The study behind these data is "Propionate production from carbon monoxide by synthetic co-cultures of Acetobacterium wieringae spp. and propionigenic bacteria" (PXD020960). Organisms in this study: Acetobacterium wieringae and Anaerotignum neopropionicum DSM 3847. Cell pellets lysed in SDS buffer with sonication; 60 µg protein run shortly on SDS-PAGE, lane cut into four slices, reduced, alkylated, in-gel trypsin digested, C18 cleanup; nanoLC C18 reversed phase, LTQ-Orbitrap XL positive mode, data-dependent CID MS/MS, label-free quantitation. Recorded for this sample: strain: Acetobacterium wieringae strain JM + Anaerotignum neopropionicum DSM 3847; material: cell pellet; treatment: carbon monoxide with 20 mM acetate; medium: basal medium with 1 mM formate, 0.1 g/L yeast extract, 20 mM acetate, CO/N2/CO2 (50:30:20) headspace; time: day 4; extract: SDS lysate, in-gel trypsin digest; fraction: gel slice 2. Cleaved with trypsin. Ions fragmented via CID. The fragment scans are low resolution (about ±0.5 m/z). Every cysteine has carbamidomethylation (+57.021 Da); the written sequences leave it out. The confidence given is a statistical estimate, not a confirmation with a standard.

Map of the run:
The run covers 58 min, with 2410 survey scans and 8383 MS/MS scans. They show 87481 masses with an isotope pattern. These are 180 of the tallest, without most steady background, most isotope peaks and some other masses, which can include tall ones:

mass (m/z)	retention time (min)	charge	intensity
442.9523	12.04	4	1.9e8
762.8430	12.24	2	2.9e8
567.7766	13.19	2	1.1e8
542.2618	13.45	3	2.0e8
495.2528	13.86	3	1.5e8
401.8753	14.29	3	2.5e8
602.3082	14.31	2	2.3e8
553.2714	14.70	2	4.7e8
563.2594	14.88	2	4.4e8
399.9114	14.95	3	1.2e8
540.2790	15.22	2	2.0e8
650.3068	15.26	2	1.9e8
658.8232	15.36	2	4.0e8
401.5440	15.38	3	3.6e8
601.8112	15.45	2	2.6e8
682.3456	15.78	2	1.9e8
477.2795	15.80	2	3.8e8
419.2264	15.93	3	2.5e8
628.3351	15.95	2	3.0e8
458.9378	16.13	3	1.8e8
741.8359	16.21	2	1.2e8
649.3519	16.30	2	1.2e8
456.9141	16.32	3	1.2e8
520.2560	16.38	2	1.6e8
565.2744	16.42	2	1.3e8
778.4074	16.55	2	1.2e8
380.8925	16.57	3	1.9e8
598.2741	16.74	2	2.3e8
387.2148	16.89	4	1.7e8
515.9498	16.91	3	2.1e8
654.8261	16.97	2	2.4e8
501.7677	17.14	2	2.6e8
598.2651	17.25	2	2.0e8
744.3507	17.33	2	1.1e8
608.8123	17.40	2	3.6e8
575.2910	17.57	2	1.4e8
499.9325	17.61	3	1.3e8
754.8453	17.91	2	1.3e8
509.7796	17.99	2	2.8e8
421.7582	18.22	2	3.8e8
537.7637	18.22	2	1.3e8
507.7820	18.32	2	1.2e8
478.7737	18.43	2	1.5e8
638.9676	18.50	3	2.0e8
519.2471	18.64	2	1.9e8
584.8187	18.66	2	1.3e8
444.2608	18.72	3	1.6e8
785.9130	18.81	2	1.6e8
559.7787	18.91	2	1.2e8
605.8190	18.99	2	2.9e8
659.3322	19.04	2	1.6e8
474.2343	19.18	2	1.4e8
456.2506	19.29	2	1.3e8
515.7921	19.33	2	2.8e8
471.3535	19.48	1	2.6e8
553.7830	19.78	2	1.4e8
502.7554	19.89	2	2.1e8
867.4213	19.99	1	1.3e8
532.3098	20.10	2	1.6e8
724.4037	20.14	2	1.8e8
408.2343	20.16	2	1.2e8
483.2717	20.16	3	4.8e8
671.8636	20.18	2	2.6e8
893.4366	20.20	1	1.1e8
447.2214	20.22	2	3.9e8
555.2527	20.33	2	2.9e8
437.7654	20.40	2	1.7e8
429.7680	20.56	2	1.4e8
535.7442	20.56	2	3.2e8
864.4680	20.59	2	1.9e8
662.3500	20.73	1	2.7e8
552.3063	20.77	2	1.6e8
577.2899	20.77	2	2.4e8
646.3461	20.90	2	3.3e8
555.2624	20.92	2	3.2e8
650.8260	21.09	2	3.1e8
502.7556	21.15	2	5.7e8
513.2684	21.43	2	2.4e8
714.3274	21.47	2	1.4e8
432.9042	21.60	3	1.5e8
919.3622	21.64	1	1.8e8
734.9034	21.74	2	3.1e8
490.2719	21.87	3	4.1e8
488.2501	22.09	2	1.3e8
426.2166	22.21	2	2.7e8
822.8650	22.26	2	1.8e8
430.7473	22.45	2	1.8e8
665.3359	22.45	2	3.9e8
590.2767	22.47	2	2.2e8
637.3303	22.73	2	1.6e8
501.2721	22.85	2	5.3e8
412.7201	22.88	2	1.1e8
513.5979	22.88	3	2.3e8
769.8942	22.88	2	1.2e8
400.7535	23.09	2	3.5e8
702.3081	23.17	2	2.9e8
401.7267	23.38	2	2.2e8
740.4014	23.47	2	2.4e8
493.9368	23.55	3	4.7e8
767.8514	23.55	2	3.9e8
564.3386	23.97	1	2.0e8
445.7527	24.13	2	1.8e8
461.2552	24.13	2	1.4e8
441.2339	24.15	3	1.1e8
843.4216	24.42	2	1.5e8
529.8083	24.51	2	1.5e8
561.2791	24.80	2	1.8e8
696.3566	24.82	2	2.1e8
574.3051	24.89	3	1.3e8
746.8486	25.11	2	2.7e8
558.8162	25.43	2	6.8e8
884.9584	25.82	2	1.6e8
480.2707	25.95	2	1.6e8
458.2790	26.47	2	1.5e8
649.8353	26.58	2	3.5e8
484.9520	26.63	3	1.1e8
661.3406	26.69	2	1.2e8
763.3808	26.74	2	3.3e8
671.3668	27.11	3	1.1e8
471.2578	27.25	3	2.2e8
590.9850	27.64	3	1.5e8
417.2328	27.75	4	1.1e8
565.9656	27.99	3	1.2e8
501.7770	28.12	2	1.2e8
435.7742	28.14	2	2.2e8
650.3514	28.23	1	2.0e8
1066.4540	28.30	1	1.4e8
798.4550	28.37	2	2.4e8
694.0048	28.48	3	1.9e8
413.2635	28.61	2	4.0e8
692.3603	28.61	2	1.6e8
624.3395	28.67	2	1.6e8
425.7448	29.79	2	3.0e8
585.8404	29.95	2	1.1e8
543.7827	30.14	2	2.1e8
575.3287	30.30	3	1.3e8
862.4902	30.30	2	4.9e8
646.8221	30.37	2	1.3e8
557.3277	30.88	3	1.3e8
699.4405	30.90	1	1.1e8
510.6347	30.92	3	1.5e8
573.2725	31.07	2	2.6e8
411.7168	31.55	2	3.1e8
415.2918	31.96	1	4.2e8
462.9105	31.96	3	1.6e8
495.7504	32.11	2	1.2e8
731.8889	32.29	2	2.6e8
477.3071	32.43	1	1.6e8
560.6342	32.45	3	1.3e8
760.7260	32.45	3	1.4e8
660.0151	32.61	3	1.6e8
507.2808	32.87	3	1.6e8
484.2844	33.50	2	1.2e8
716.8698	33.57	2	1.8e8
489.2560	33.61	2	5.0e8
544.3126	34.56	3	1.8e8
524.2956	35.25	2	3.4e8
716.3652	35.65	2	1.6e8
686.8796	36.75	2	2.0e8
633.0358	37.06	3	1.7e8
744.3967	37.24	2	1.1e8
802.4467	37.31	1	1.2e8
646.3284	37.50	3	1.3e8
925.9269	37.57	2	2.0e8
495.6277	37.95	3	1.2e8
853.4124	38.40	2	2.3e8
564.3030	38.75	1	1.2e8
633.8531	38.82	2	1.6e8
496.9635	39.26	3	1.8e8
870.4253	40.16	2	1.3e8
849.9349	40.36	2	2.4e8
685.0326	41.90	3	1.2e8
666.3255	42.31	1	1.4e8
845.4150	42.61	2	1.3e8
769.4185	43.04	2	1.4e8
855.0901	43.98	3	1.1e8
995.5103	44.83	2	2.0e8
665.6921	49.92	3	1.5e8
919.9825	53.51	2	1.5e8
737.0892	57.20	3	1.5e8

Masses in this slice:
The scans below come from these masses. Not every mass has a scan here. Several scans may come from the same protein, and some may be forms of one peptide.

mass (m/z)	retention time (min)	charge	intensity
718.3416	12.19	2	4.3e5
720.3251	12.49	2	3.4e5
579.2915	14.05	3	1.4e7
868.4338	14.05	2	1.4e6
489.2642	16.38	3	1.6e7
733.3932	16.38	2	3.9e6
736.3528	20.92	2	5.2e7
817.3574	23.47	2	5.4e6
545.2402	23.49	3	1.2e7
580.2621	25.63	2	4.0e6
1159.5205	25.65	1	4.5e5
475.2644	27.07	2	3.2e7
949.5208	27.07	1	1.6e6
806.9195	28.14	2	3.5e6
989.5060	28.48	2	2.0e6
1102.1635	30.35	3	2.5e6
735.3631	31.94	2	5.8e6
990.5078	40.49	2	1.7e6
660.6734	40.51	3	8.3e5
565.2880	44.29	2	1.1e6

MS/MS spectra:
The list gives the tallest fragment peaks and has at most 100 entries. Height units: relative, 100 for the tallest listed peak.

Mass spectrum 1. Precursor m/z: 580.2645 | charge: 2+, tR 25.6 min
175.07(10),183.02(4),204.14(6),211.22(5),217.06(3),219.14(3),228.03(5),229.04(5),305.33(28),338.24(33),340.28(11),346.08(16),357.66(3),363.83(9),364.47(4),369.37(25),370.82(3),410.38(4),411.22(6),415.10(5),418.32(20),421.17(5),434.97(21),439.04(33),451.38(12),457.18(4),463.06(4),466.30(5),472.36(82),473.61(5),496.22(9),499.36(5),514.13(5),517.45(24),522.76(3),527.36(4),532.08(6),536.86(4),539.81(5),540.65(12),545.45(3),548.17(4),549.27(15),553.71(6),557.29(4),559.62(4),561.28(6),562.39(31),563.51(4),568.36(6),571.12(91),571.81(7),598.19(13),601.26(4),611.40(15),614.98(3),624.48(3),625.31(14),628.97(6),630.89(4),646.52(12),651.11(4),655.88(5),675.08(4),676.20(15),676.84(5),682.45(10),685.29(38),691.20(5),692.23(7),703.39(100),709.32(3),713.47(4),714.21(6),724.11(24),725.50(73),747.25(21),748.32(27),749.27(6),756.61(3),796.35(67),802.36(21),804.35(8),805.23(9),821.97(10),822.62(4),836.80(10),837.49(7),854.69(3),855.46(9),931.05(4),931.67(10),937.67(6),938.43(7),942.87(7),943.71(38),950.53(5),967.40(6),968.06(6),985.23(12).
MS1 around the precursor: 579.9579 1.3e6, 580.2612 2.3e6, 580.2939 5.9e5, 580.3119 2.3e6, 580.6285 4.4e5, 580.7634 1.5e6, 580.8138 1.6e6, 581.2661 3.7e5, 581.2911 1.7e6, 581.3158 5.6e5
Matched peaks:
- y1, 175.07
- y2, 338.24
- y3, 451.38
- y4, 611.40
- y5, 725.50
- y6, 796.35
- y7, 943.71
- y7^2, 472.36
- b2, 217.06
- b5, 549.27
- b6, 709.32
- b3-H2O, 346.08
- b6-NH3, 692.23
- b7-H2O, 804.35
- b7-NH3, 805.23
- b8-H2O, 967.40
- parent-H2O^2, 571.12
Proposed peptide: DTFANCLYR
Estimated probability: 0.99
Lower-ranked matches: nothing close

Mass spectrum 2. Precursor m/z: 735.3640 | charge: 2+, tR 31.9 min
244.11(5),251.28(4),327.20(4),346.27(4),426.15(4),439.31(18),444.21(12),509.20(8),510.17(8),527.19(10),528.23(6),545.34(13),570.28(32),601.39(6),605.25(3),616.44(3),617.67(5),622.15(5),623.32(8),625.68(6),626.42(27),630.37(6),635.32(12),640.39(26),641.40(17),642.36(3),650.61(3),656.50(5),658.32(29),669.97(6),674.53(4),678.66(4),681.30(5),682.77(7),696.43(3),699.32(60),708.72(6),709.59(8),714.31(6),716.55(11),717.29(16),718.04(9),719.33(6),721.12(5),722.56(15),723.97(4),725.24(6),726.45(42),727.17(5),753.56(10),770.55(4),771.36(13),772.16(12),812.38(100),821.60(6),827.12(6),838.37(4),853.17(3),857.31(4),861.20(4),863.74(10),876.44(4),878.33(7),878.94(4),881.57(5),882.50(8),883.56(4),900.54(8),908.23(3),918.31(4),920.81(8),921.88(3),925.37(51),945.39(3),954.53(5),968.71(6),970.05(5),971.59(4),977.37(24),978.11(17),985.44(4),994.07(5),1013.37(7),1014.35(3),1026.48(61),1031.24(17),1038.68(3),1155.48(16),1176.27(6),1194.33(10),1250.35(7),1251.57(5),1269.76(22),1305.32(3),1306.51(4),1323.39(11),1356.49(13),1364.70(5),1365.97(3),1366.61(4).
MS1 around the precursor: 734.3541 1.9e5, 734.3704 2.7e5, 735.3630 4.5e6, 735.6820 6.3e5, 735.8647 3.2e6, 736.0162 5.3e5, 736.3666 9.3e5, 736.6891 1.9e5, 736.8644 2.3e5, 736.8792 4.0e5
Matched peaks:
- y3, 439.31
- y4, 570.28
- y5, 699.32
- y6, 812.38
- y7, 925.37
- y8, 1026.48
- y9, 1155.48
- y10, 1269.76
- y10^2, 635.32
- y11, 1356.49
- b4, 444.21
- b5, 545.34
- b6, 658.32
- b7, 771.36
- b8, 900.54
- b9, 1031.24
- b10, 1194.33
- b11, 1323.39
- y5-H2O, 681.30
- y10-H2O^2, 626.42
- b4-H2O, 426.15
- b5-H2O, 527.19
- b6-H2O, 640.39
- b7-H2O, 753.56
- b8-H2O, 882.50
- b11-NH3, 1306.51
- parent-H2O^2, 726.45
Proposed peptide: ISNETIIEMYEK
Estimated probability: 0.99
Lower-ranked matches: nothing close

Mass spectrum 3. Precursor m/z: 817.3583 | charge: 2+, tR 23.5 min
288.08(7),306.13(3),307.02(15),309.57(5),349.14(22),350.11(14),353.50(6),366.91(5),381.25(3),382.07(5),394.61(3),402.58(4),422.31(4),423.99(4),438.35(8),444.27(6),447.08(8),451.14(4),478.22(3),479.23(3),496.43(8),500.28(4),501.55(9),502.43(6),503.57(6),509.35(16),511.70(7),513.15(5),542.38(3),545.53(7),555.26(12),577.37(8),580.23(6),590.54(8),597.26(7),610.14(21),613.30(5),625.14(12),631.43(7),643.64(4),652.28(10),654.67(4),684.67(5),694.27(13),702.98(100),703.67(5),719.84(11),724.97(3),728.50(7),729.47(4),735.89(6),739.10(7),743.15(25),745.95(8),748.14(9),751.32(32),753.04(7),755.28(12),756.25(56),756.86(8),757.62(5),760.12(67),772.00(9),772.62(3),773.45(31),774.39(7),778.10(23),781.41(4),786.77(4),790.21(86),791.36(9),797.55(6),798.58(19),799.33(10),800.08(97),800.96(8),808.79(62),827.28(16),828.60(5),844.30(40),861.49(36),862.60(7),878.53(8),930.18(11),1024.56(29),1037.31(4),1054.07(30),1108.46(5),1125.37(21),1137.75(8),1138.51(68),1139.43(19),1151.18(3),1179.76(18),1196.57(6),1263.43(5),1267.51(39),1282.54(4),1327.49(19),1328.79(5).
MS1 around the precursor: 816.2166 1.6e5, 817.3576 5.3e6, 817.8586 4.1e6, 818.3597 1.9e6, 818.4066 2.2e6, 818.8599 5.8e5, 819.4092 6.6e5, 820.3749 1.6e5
Matched peaks:
- y2, 307.02
- y4, 509.35
- y5, 580.23
- y7, 790.21
- y8, 861.49
- y9, 1024.56
- y10, 1138.51
- y11, 1267.51
- y12^2, 702.98
- y13^2, 760.12
- b5, 610.14
- b6, 773.45
- b7, 844.30
- b10, 1125.37
- b11, 1196.57
- b12, 1327.49
- b3-H2O, 349.14
- b4-H2O, 478.22
- b6-H2O, 755.28
- b6-NH3, 756.25
- b7-NH3, 827.28
- b9-NH3, 1037.31
- b10-NH3, 1108.46
- parent-H2O^2, 808.79
- b6 iso1, 774.39
- y7 iso1, 791.36
- y8 iso1, 862.60
- y10 iso1, 1139.43
Proposed peptide: DNHENYAPLAAMCK
Estimated probability: 0.99
Lower-ranked matches: nothing close

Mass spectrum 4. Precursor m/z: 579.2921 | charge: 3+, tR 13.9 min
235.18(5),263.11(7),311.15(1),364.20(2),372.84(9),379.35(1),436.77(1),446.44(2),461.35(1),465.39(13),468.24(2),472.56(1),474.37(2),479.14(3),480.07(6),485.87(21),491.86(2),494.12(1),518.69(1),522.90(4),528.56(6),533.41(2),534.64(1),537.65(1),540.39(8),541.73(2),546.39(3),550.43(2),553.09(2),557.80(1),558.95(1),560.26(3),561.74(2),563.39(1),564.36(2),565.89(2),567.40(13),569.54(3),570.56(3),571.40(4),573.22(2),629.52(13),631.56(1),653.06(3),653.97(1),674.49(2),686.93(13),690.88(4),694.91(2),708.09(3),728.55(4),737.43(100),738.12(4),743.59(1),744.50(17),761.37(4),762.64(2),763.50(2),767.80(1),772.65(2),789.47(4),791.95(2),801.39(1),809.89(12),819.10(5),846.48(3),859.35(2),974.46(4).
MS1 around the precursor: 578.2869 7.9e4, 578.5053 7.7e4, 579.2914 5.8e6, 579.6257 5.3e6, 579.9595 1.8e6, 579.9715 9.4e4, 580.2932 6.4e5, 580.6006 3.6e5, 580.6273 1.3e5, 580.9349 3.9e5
Matched peaks:
- y7, 744.50
- y7^2, 372.84
- y9^2, 465.39
- y10^2, 522.90
- y12^2, 629.52
- y13^2, 686.93
- y14^2, 737.43
- y15^2, 819.10
- b2, 263.11
- b4, 479.14
- y15-H2O^2, 809.89
- y15-H2O^3, 540.39
- b5-H2O, 560.26
- b9-H2O, 974.46
- a2, 235.18
Proposed peptide: VYTDVNDGKPNSGTLR
Estimated probability: 0.99
Lower-ranked matches: nothing close

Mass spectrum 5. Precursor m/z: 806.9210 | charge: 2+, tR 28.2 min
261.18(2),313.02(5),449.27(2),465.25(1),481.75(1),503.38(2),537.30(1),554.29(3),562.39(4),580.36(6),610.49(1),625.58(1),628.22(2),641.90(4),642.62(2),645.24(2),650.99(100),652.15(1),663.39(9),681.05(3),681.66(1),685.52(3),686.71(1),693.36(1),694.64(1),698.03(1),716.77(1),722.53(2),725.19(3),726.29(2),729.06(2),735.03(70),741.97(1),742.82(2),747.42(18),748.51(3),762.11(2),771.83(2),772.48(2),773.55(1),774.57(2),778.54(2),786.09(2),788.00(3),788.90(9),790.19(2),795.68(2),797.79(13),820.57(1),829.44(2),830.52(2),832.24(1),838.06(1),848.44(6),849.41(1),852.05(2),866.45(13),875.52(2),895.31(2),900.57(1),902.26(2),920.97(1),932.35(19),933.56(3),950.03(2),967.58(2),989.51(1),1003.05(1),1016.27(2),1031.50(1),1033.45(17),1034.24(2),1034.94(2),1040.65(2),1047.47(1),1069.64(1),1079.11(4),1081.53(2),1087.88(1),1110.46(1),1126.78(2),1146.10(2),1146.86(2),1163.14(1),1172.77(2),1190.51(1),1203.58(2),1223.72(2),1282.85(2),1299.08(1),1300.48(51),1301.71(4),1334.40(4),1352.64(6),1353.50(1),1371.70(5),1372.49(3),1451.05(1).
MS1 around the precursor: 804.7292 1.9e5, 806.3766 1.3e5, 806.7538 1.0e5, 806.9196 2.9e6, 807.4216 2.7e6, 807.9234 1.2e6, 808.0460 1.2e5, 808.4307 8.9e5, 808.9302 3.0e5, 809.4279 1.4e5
Matched peaks:
- y2, 261.18
- y6, 747.42
- y8, 932.35
- y9, 1033.45
- y11, 1203.58
- y12, 1300.48
- y12^2, 650.99
- y13, 1371.70
- y14^2, 735.03
- y15^2, 778.54
- b4, 313.02
- b7, 580.36
- b10, 866.45
- b13, 1223.72
- b14, 1352.64
- b6-H2O, 449.27
- b7-H2O, 562.39
- b8-H2O, 663.39
- b10-H2O, 848.44
- parent-H2O^2, 797.79
- y6 iso1, 748.51
- b14 iso1, 1353.50
Proposed peptide: GSPAPGLTGQPFLENK
Estimated probability: 0.99
Lower-ranked matches: nothing close

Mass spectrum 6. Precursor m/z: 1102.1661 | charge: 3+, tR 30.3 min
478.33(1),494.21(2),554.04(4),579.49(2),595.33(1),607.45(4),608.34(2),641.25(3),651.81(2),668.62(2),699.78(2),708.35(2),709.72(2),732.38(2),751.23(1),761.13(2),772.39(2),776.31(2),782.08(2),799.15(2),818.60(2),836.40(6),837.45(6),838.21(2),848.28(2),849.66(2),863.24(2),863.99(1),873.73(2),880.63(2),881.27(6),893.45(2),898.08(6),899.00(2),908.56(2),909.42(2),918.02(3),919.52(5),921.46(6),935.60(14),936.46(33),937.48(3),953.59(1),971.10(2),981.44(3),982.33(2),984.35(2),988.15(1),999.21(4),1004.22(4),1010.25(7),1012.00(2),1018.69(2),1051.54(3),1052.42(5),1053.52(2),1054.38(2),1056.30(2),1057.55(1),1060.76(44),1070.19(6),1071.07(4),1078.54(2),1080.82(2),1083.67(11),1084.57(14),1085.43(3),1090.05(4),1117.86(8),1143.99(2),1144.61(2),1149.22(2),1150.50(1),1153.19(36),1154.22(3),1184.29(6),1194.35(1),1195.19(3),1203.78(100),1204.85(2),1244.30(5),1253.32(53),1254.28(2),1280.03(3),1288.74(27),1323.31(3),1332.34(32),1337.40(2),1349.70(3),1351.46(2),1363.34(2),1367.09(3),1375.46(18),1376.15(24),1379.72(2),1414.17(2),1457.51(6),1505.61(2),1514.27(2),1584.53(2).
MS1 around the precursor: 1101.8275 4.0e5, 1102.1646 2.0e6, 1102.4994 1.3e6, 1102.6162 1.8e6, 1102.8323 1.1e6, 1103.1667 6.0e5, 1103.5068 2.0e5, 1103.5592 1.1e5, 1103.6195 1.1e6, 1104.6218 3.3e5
Matched peaks:
- y20^2, 1060.76
- y22^2, 1153.19
- y23^2, 1203.78
- y24^2, 1253.32
- y25^2, 1288.74
- y26^2, 1332.34
- y27^2, 1375.46
- b4, 554.04
- b7, 799.15
- b8, 898.08
- b9, 999.21
- b10, 1070.19
- b11, 1184.29
- b18-H2O^2, 936.46
- b8 iso1, 899.00
- b10 iso1, 1071.07
Proposed peptide: FENYSSAVTANPGESFTSNTGTGGWYDTSKK isolated at M+1
Estimated probability: 0.85
Lower-ranked matches: nothing close

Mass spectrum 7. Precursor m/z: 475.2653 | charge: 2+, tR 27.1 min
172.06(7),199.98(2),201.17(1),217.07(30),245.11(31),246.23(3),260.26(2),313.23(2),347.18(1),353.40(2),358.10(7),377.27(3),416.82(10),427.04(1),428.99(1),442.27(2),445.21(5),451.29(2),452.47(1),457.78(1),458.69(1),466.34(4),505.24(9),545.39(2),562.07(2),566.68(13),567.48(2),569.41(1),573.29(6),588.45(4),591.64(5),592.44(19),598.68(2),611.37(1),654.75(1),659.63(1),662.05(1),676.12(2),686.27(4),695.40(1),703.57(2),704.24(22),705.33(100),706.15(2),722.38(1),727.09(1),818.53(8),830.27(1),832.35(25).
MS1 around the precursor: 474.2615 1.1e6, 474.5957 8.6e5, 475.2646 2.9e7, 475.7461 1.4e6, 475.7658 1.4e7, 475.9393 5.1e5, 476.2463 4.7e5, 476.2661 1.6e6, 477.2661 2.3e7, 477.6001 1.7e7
Matched peaks:
- y3, 377.27
- y5, 505.24
- y6, 592.44
- y7, 705.33
- y7^2, 353.40
- y8, 818.53
- b2, 245.11
- b3, 358.10
- b4, 445.21
- b6, 573.29
- b7, 704.24
- b8, 832.35
- b8^2, 416.82
- b7-H2O, 686.27
- a2, 217.07
- a6, 545.39
- parent-H2O^2, 466.34
- y7 iso1, 706.15
Proposed peptide: MIISGAMKV
Estimated probability: 0.99
Lower-ranked matches: nothing close

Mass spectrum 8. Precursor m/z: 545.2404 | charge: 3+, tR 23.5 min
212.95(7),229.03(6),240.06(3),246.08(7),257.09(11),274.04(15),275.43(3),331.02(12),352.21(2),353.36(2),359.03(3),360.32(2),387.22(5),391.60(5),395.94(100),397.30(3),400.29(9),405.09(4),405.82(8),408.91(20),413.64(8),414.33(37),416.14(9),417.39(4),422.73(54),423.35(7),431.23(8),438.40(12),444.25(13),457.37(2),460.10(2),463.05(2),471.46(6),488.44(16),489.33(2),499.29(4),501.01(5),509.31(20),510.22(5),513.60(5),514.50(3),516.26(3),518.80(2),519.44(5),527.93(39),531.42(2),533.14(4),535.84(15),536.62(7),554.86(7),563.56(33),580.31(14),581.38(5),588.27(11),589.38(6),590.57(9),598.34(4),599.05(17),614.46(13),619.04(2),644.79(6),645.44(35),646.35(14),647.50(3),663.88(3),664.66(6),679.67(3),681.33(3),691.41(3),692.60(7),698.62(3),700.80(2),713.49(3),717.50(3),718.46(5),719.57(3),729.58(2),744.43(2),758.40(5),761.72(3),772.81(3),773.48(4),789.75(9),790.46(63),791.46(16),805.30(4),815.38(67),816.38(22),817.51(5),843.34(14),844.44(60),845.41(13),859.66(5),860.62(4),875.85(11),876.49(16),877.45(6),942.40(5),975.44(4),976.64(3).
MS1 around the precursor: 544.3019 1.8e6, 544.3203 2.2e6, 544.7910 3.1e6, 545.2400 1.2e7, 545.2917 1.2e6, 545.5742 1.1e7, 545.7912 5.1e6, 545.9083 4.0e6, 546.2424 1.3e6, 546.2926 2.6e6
Same neutral mass as scan 3, in a different charge state and at about the same time. The peaks in common include that scan's b7, y4, y5 and y7.
Matched peaks:
- y3, 438.40
- y4, 509.31
- y5, 580.31
- y7, 790.46
- y7^2, 395.94
- y8^2, 431.23
- b7, 844.44
- b7^2, 422.73
- b9^2, 527.93
- b10^2, 563.56
- b11^2, 599.05
- b13^2, 744.43
- y4 iso1, 510.22
- y5 iso1, 581.38
- y7 iso1, 791.46
- b7 iso1, 845.41
Proposed peptide: DNHENYAPLAAMCK
Estimated probability: 0.98
Lower-ranked matches: nothing close

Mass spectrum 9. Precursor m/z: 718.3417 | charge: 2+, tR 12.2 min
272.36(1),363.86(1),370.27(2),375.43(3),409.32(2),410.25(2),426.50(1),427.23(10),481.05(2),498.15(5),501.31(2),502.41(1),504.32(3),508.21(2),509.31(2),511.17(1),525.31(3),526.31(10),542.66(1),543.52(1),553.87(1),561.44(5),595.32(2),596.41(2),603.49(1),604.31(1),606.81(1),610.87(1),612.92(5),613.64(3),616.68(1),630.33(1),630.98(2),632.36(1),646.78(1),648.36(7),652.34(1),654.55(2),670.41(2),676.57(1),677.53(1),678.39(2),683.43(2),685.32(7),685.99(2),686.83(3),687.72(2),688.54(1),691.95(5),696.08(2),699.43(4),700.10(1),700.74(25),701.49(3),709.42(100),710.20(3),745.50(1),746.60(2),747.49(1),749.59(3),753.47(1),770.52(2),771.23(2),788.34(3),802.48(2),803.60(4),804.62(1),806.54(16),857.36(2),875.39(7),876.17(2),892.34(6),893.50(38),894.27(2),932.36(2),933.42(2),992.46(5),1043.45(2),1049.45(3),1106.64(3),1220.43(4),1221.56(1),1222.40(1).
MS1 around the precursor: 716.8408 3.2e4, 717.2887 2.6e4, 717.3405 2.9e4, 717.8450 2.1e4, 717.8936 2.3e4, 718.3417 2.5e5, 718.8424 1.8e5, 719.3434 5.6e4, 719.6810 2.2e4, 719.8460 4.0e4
Matched peaks:
- y4, 504.32
- y5, 561.44
- y6, 648.36
- y7, 749.59
- y8, 806.54
- y9, 893.50
- y10, 992.46
- y11, 1049.45
- y12, 1106.64
- y14^2, 654.55
- b5-NH3, 427.23
- b6-NH3, 526.31
- b8-NH3, 670.41
- b9-NH3, 771.23
- b12-H2O, 1043.45
- parent-H2O^2, 709.42
Proposed peptide: QSNGGVSGTSGESLR
Estimated probability: 0.99
Lower-ranked matches: nothing close

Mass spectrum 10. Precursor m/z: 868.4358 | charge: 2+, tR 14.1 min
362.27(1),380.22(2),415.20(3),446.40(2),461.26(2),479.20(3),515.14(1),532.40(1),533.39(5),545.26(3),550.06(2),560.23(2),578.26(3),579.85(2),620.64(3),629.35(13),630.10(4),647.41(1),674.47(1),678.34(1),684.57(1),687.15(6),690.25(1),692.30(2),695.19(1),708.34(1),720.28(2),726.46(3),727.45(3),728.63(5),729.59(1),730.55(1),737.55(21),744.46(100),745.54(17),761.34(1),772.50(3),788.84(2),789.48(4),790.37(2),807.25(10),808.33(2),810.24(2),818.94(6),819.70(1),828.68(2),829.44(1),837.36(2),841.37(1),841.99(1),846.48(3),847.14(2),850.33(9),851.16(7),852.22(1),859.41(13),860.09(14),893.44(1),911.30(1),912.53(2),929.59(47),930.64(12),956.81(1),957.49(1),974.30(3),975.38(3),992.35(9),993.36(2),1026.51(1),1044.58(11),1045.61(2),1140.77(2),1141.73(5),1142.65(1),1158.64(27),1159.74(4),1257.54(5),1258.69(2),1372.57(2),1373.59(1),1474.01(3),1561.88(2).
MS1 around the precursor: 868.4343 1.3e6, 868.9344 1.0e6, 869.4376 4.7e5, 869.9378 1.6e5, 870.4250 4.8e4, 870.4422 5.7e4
Same neutral mass as scan 4, in a different charge state and at about the same time. Shared peaks include that scan's b4, y7, y14^2 and y15^2.
Matched peaks:
- y5, 533.39
- y7, 744.46
- y9, 929.59
- y10, 1044.58
- y11, 1158.64
- y11^2, 579.85
- y12, 1257.54
- y14^2, 737.55
- y15^2, 818.94
- b4, 479.20
- b5, 578.26
- b7, 807.25
- b9, 992.35
- b10^2, 545.26
- y7-H2O, 726.46
- y9-NH3, 912.53
- y11-NH3, 1141.73
- b7-H2O, 789.48
- b8-H2O, 846.48
- b9-NH3, 975.38
- y6-H2O or y12^2, 629.35
- parent-H2O^2, 859.41
- y7 iso1, 745.54
- b7 iso1, 808.33
- y9 iso1, 930.64
- b9 iso1, 993.36
- y10 iso1, 1045.61
- y11-NH3 iso1, 1142.65
- y11 iso1, 1159.74
- y12 iso1, 1258.69
Proposed peptide: VYTDVNDGKPNSGTLR
Estimated probability: 0.99
Lower-ranked matches: nothing close

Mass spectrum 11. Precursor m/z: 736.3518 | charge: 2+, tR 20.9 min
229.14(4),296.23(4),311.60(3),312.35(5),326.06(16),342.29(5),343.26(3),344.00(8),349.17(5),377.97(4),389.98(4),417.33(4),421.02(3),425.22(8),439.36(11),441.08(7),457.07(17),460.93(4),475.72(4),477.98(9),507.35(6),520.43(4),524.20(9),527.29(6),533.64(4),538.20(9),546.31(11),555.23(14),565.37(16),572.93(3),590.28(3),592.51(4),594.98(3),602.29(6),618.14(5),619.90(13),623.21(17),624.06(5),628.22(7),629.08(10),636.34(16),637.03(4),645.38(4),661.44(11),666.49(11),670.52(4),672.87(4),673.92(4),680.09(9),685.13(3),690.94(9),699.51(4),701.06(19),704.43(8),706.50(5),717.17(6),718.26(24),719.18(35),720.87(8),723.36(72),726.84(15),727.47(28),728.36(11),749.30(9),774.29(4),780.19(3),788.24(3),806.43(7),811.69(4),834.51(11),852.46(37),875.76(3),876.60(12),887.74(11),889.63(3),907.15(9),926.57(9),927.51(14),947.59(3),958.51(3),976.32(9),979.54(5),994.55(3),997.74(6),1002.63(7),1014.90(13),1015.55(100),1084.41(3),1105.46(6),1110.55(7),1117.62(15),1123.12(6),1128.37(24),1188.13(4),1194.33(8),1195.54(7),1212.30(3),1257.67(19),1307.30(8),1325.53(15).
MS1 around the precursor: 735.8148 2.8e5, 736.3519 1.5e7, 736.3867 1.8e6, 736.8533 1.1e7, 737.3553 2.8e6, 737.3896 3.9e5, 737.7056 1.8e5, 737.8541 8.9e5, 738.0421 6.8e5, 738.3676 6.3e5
Matched peaks:
- y3, 349.17
- y5, 565.37
- y6, 666.49
- y7, 723.36
- y8, 852.46
- y9, 1015.55
- y10, 1128.37
- y11, 1257.67
- y12^2, 680.09
- b4, 457.07
- b6, 749.30
- b7, 806.43
- b9, 994.55
- b12, 1325.53
- y8-H2O, 834.51
- y10-H2O, 1110.55
- b3-H2O, 326.06
- b4-H2O, 439.36
- b5-H2O, 602.29
- b10-H2O, 1105.46
- a5, 592.51
- parent-H2O^2, 727.47
Proposed peptide: ITEIYEGTSEAMK
Estimated probability: 0.99
Lower-ranked matches: nothing close

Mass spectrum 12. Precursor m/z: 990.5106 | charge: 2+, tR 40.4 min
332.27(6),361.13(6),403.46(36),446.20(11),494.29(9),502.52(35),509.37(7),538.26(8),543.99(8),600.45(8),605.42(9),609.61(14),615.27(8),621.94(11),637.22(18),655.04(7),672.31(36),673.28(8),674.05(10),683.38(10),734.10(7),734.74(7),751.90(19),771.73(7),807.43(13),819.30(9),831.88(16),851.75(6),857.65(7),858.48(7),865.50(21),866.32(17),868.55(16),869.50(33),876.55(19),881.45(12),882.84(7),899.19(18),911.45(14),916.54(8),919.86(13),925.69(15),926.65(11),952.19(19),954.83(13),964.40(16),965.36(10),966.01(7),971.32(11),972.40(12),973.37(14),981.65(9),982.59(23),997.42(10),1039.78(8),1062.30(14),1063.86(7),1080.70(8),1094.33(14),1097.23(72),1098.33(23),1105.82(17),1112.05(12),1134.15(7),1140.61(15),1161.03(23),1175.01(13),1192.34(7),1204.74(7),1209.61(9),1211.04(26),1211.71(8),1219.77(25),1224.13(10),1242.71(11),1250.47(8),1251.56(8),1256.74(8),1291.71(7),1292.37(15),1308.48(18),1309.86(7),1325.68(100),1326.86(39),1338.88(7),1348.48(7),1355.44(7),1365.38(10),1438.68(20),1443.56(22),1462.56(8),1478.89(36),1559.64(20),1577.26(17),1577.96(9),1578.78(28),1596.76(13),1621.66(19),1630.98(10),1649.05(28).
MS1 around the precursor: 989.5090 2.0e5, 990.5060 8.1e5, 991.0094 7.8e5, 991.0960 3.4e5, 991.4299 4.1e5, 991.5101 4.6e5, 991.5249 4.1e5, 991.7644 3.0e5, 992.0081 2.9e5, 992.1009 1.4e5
Matched peaks:
- y3, 332.27
- y4, 403.46
- y5, 502.52
- y6, 615.27
- y7, 672.31
- y8, 771.73
- y9, 868.55
- y10, 982.59
- y11, 1097.23
- y13, 1325.68
- y14, 1438.68
- b11, 1209.61
- b12, 1308.48
- b14, 1478.89
- b15, 1577.96
- y11-NH3, 1080.70
- b6-H2O, 637.22
- b8-H2O, 865.50
- b12-NH3, 1291.71
- b13-NH3, 1348.48
- b15-H2O, 1559.64
- parent-H2O^2, 981.65
- y7 iso1, 673.28
- y11 iso1, 1098.33
- y13 iso1, 1326.86
Proposed peptide: GGYYTIDLDNPVGLVAGQK
Estimated probability: 0.99
Lower-ranked matches: nothing close

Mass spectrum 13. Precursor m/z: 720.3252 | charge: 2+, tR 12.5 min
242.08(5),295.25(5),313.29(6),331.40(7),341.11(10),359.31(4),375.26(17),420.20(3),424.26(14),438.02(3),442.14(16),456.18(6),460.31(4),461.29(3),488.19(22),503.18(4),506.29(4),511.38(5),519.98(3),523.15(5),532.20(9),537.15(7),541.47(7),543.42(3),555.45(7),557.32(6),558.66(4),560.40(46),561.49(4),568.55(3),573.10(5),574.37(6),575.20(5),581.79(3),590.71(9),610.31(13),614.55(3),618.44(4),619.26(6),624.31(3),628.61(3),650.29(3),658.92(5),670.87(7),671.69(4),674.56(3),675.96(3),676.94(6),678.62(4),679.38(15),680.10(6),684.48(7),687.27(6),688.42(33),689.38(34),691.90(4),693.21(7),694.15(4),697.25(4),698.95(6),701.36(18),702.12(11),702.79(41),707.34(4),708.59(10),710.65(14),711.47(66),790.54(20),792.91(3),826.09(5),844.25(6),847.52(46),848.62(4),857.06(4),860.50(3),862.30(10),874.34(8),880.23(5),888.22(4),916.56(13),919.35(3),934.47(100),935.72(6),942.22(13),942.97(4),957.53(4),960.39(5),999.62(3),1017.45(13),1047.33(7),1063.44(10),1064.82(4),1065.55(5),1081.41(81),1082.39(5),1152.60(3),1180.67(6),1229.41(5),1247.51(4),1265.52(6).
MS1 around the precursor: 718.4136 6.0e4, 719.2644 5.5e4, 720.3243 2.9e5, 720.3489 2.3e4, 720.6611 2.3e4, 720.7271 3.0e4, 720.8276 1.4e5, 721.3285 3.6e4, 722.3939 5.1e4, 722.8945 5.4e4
Matched peaks:
- y3, 375.26
- y4, 503.18
- y5, 560.40
- y6, 689.38
- y7, 790.54
- y8, 847.52
- y8^2, 424.26
- y9, 934.47
- y10, 1081.41
- y11, 1180.67
- y11^2, 590.71
- b4, 359.31
- b5, 506.29
- b7, 650.29
- b9, 880.23
- b11, 1065.55
- b12, 1152.60
- b13, 1265.52
- y9-H2O, 916.56
- y10-H2O, 1063.44
- y12-H2O^2, 610.31
- b3-H2O, 242.08
- b4-H2O, 341.11
- b5-H2O, 488.19
- b9-H2O, 862.30
- b10-H2O, 919.35
- b13-H2O, 1247.51
- parent-H2O^2, 711.47
- y5 iso1, 561.49
- y8 iso1, 848.62
- y10 iso1, 1082.39
Proposed peptide: SN(+0.98)GVM(+15.99)SGTEGQSLR
Estimated probability: 0.98
Lower-ranked matches: nothing close

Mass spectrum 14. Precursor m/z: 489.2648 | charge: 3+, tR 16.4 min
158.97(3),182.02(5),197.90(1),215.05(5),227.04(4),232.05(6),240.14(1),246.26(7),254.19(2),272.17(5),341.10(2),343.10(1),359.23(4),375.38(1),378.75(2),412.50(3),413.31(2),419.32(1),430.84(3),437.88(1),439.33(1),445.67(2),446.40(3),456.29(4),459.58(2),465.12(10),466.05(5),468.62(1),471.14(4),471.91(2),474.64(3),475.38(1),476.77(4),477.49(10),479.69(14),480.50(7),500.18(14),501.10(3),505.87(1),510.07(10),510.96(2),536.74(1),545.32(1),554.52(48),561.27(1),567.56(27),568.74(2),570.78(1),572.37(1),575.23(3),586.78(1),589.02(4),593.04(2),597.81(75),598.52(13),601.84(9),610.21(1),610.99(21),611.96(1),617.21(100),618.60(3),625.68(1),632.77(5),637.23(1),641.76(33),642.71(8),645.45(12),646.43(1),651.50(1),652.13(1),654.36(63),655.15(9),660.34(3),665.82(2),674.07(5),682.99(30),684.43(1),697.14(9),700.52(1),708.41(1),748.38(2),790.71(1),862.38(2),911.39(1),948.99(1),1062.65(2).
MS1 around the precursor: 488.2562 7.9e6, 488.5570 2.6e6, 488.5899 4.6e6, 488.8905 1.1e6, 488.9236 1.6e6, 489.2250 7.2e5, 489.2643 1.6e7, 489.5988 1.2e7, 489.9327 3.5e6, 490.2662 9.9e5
Matched peaks:
- y2, 246.26
- y9^2, 554.52
- y10^2, 597.81
- y11^2, 654.36
- y12^2, 682.99
- b2, 158.97
- b3, 272.17
- b4, 359.23
- b9^2, 477.49
- b11^2, 610.99
- b12^2, 660.34
- y11-H2O^2, 645.45
- b3-H2O, 254.19
- b11-H2O^2, 601.84
Proposed peptide: TGLSPVYHVHEVK
Estimated probability: 0.99
Lower-ranked matches: nothing close

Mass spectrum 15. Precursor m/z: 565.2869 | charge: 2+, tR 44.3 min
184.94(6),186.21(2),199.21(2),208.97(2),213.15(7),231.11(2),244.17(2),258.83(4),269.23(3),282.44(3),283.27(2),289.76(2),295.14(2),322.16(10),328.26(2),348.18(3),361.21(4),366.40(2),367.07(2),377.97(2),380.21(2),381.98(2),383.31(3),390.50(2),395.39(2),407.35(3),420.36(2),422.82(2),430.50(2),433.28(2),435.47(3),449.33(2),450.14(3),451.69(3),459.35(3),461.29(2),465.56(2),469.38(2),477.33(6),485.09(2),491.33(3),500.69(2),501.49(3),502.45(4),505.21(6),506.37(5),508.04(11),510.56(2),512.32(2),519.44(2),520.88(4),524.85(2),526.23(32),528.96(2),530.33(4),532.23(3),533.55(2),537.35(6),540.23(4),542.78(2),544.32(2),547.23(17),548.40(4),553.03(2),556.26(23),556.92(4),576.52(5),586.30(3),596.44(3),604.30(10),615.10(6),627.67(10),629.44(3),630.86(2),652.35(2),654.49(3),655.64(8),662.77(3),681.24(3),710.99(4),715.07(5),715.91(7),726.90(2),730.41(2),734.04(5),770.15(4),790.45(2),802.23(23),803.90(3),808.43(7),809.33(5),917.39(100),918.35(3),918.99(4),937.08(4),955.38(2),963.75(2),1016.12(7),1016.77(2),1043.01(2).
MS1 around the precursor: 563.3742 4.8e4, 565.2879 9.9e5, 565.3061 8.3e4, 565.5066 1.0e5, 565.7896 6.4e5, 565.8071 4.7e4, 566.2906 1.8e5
Matched peaks:
- y2, 322.16
- y3, 469.38
- y4, 526.23
- y6, 802.23
- y7, 917.39
- b2, 213.15
- b5, 604.30
- b7, 808.43
- b8, 955.38
- b5-H2O, 586.30
- parent-H2O^2, 556.26
- y7 iso1, 918.35
Proposed peptide: IVDFEGFFR
Estimated probability: 0.99
Lower-ranked matches: nothing close

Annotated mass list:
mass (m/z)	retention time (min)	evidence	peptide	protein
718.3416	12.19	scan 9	QSNGGVSGTSGESLR	Surface layer protein B (A0A5D0WK48)
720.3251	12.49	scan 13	SN(+0.98)GVM(+15.99)SGTEGQSLR	Surface layer protein B (A0A5D0WK48)
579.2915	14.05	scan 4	VYTDVNDGKPNSGTLR	Surface layer protein B (A0A5D0WK48)
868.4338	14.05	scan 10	VYTDVNDGKPNSGTLR	Surface layer protein B (A0A5D0WK48)
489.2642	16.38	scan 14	TGLSPVYHVHEVK	Surface layer protein B (A0A5D0WK48)
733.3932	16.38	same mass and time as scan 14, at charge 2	TGLSPVYHVHEVK	Surface layer protein B (A0A5D0WK48)
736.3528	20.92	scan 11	ITEIYEGTSEAMK	Acyl-CoA dehydrogenase (A0A136WBL6)
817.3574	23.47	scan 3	DNHENYAPLAAMCK	Acyl-CoA dehydrogenase (A0A136WBL6)
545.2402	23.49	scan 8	DNHENYAPLAAMCK	Acyl-CoA dehydrogenase (A0A136WBL6)
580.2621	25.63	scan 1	DTFANCLYR	Surface layer protein B (A0A5D0WK48)
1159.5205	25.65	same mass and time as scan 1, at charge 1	DTFANCLYR	Surface layer protein B (A0A5D0WK48)
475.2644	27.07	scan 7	MIISGAMKV	Acyl-CoA dehydrogenase (A0A136WBL6)
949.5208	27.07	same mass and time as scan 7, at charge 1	MIISGAMKV	Acyl-CoA dehydrogenase (A0A136WBL6)
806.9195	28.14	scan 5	GSPAPGLTGQPFLENK	Surface layer protein B (A0A5D0WK48)
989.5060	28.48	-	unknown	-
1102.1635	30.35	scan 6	FENYSSAVTANPGESFTSNTGTGGWYDTSKK isolated at M+1	Surface layer protein B (A0A5D0WK48)
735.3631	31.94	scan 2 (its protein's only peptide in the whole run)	ISNETIIEMYEK	Acetoin:2,6-dichlorophenolindophenol oxidoreductase subunit alpha (A0A1F2PKN0) (rests on one peptide)
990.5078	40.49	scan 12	GGYYTIDLDNPVGLVAGQK	Surface layer protein B (A0A5D0WK48)
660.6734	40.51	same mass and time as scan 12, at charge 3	GGYYTIDLDNPVGLVAGQK	Surface layer protein B (A0A5D0WK48)
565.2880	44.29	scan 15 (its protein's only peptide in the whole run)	IVDFEGFFR	GNAT family N-acetyltransferase (A0A5D0WJ27) (rests on one peptide)

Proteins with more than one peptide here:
- Scans 1, 4, 5, 6, 9, 10, 12, 13 and 14: 8 peptides of Surface layer protein B (FXB42_10210, A0A5D0WK48). These scans cover residues 189-201, 375-390, 400-418, 440-470, 485-493, 505-519, 552-565 and 624-639 of its 639 residues.
- Scans 3, 7, 8 and 11: 3 peptides of Acyl-CoA dehydrogenase (acdA_1, A0A136WBL6, Anaerotignum neopropionicum). These scans cover residues 307-320 and 358-379 of its 379 residues.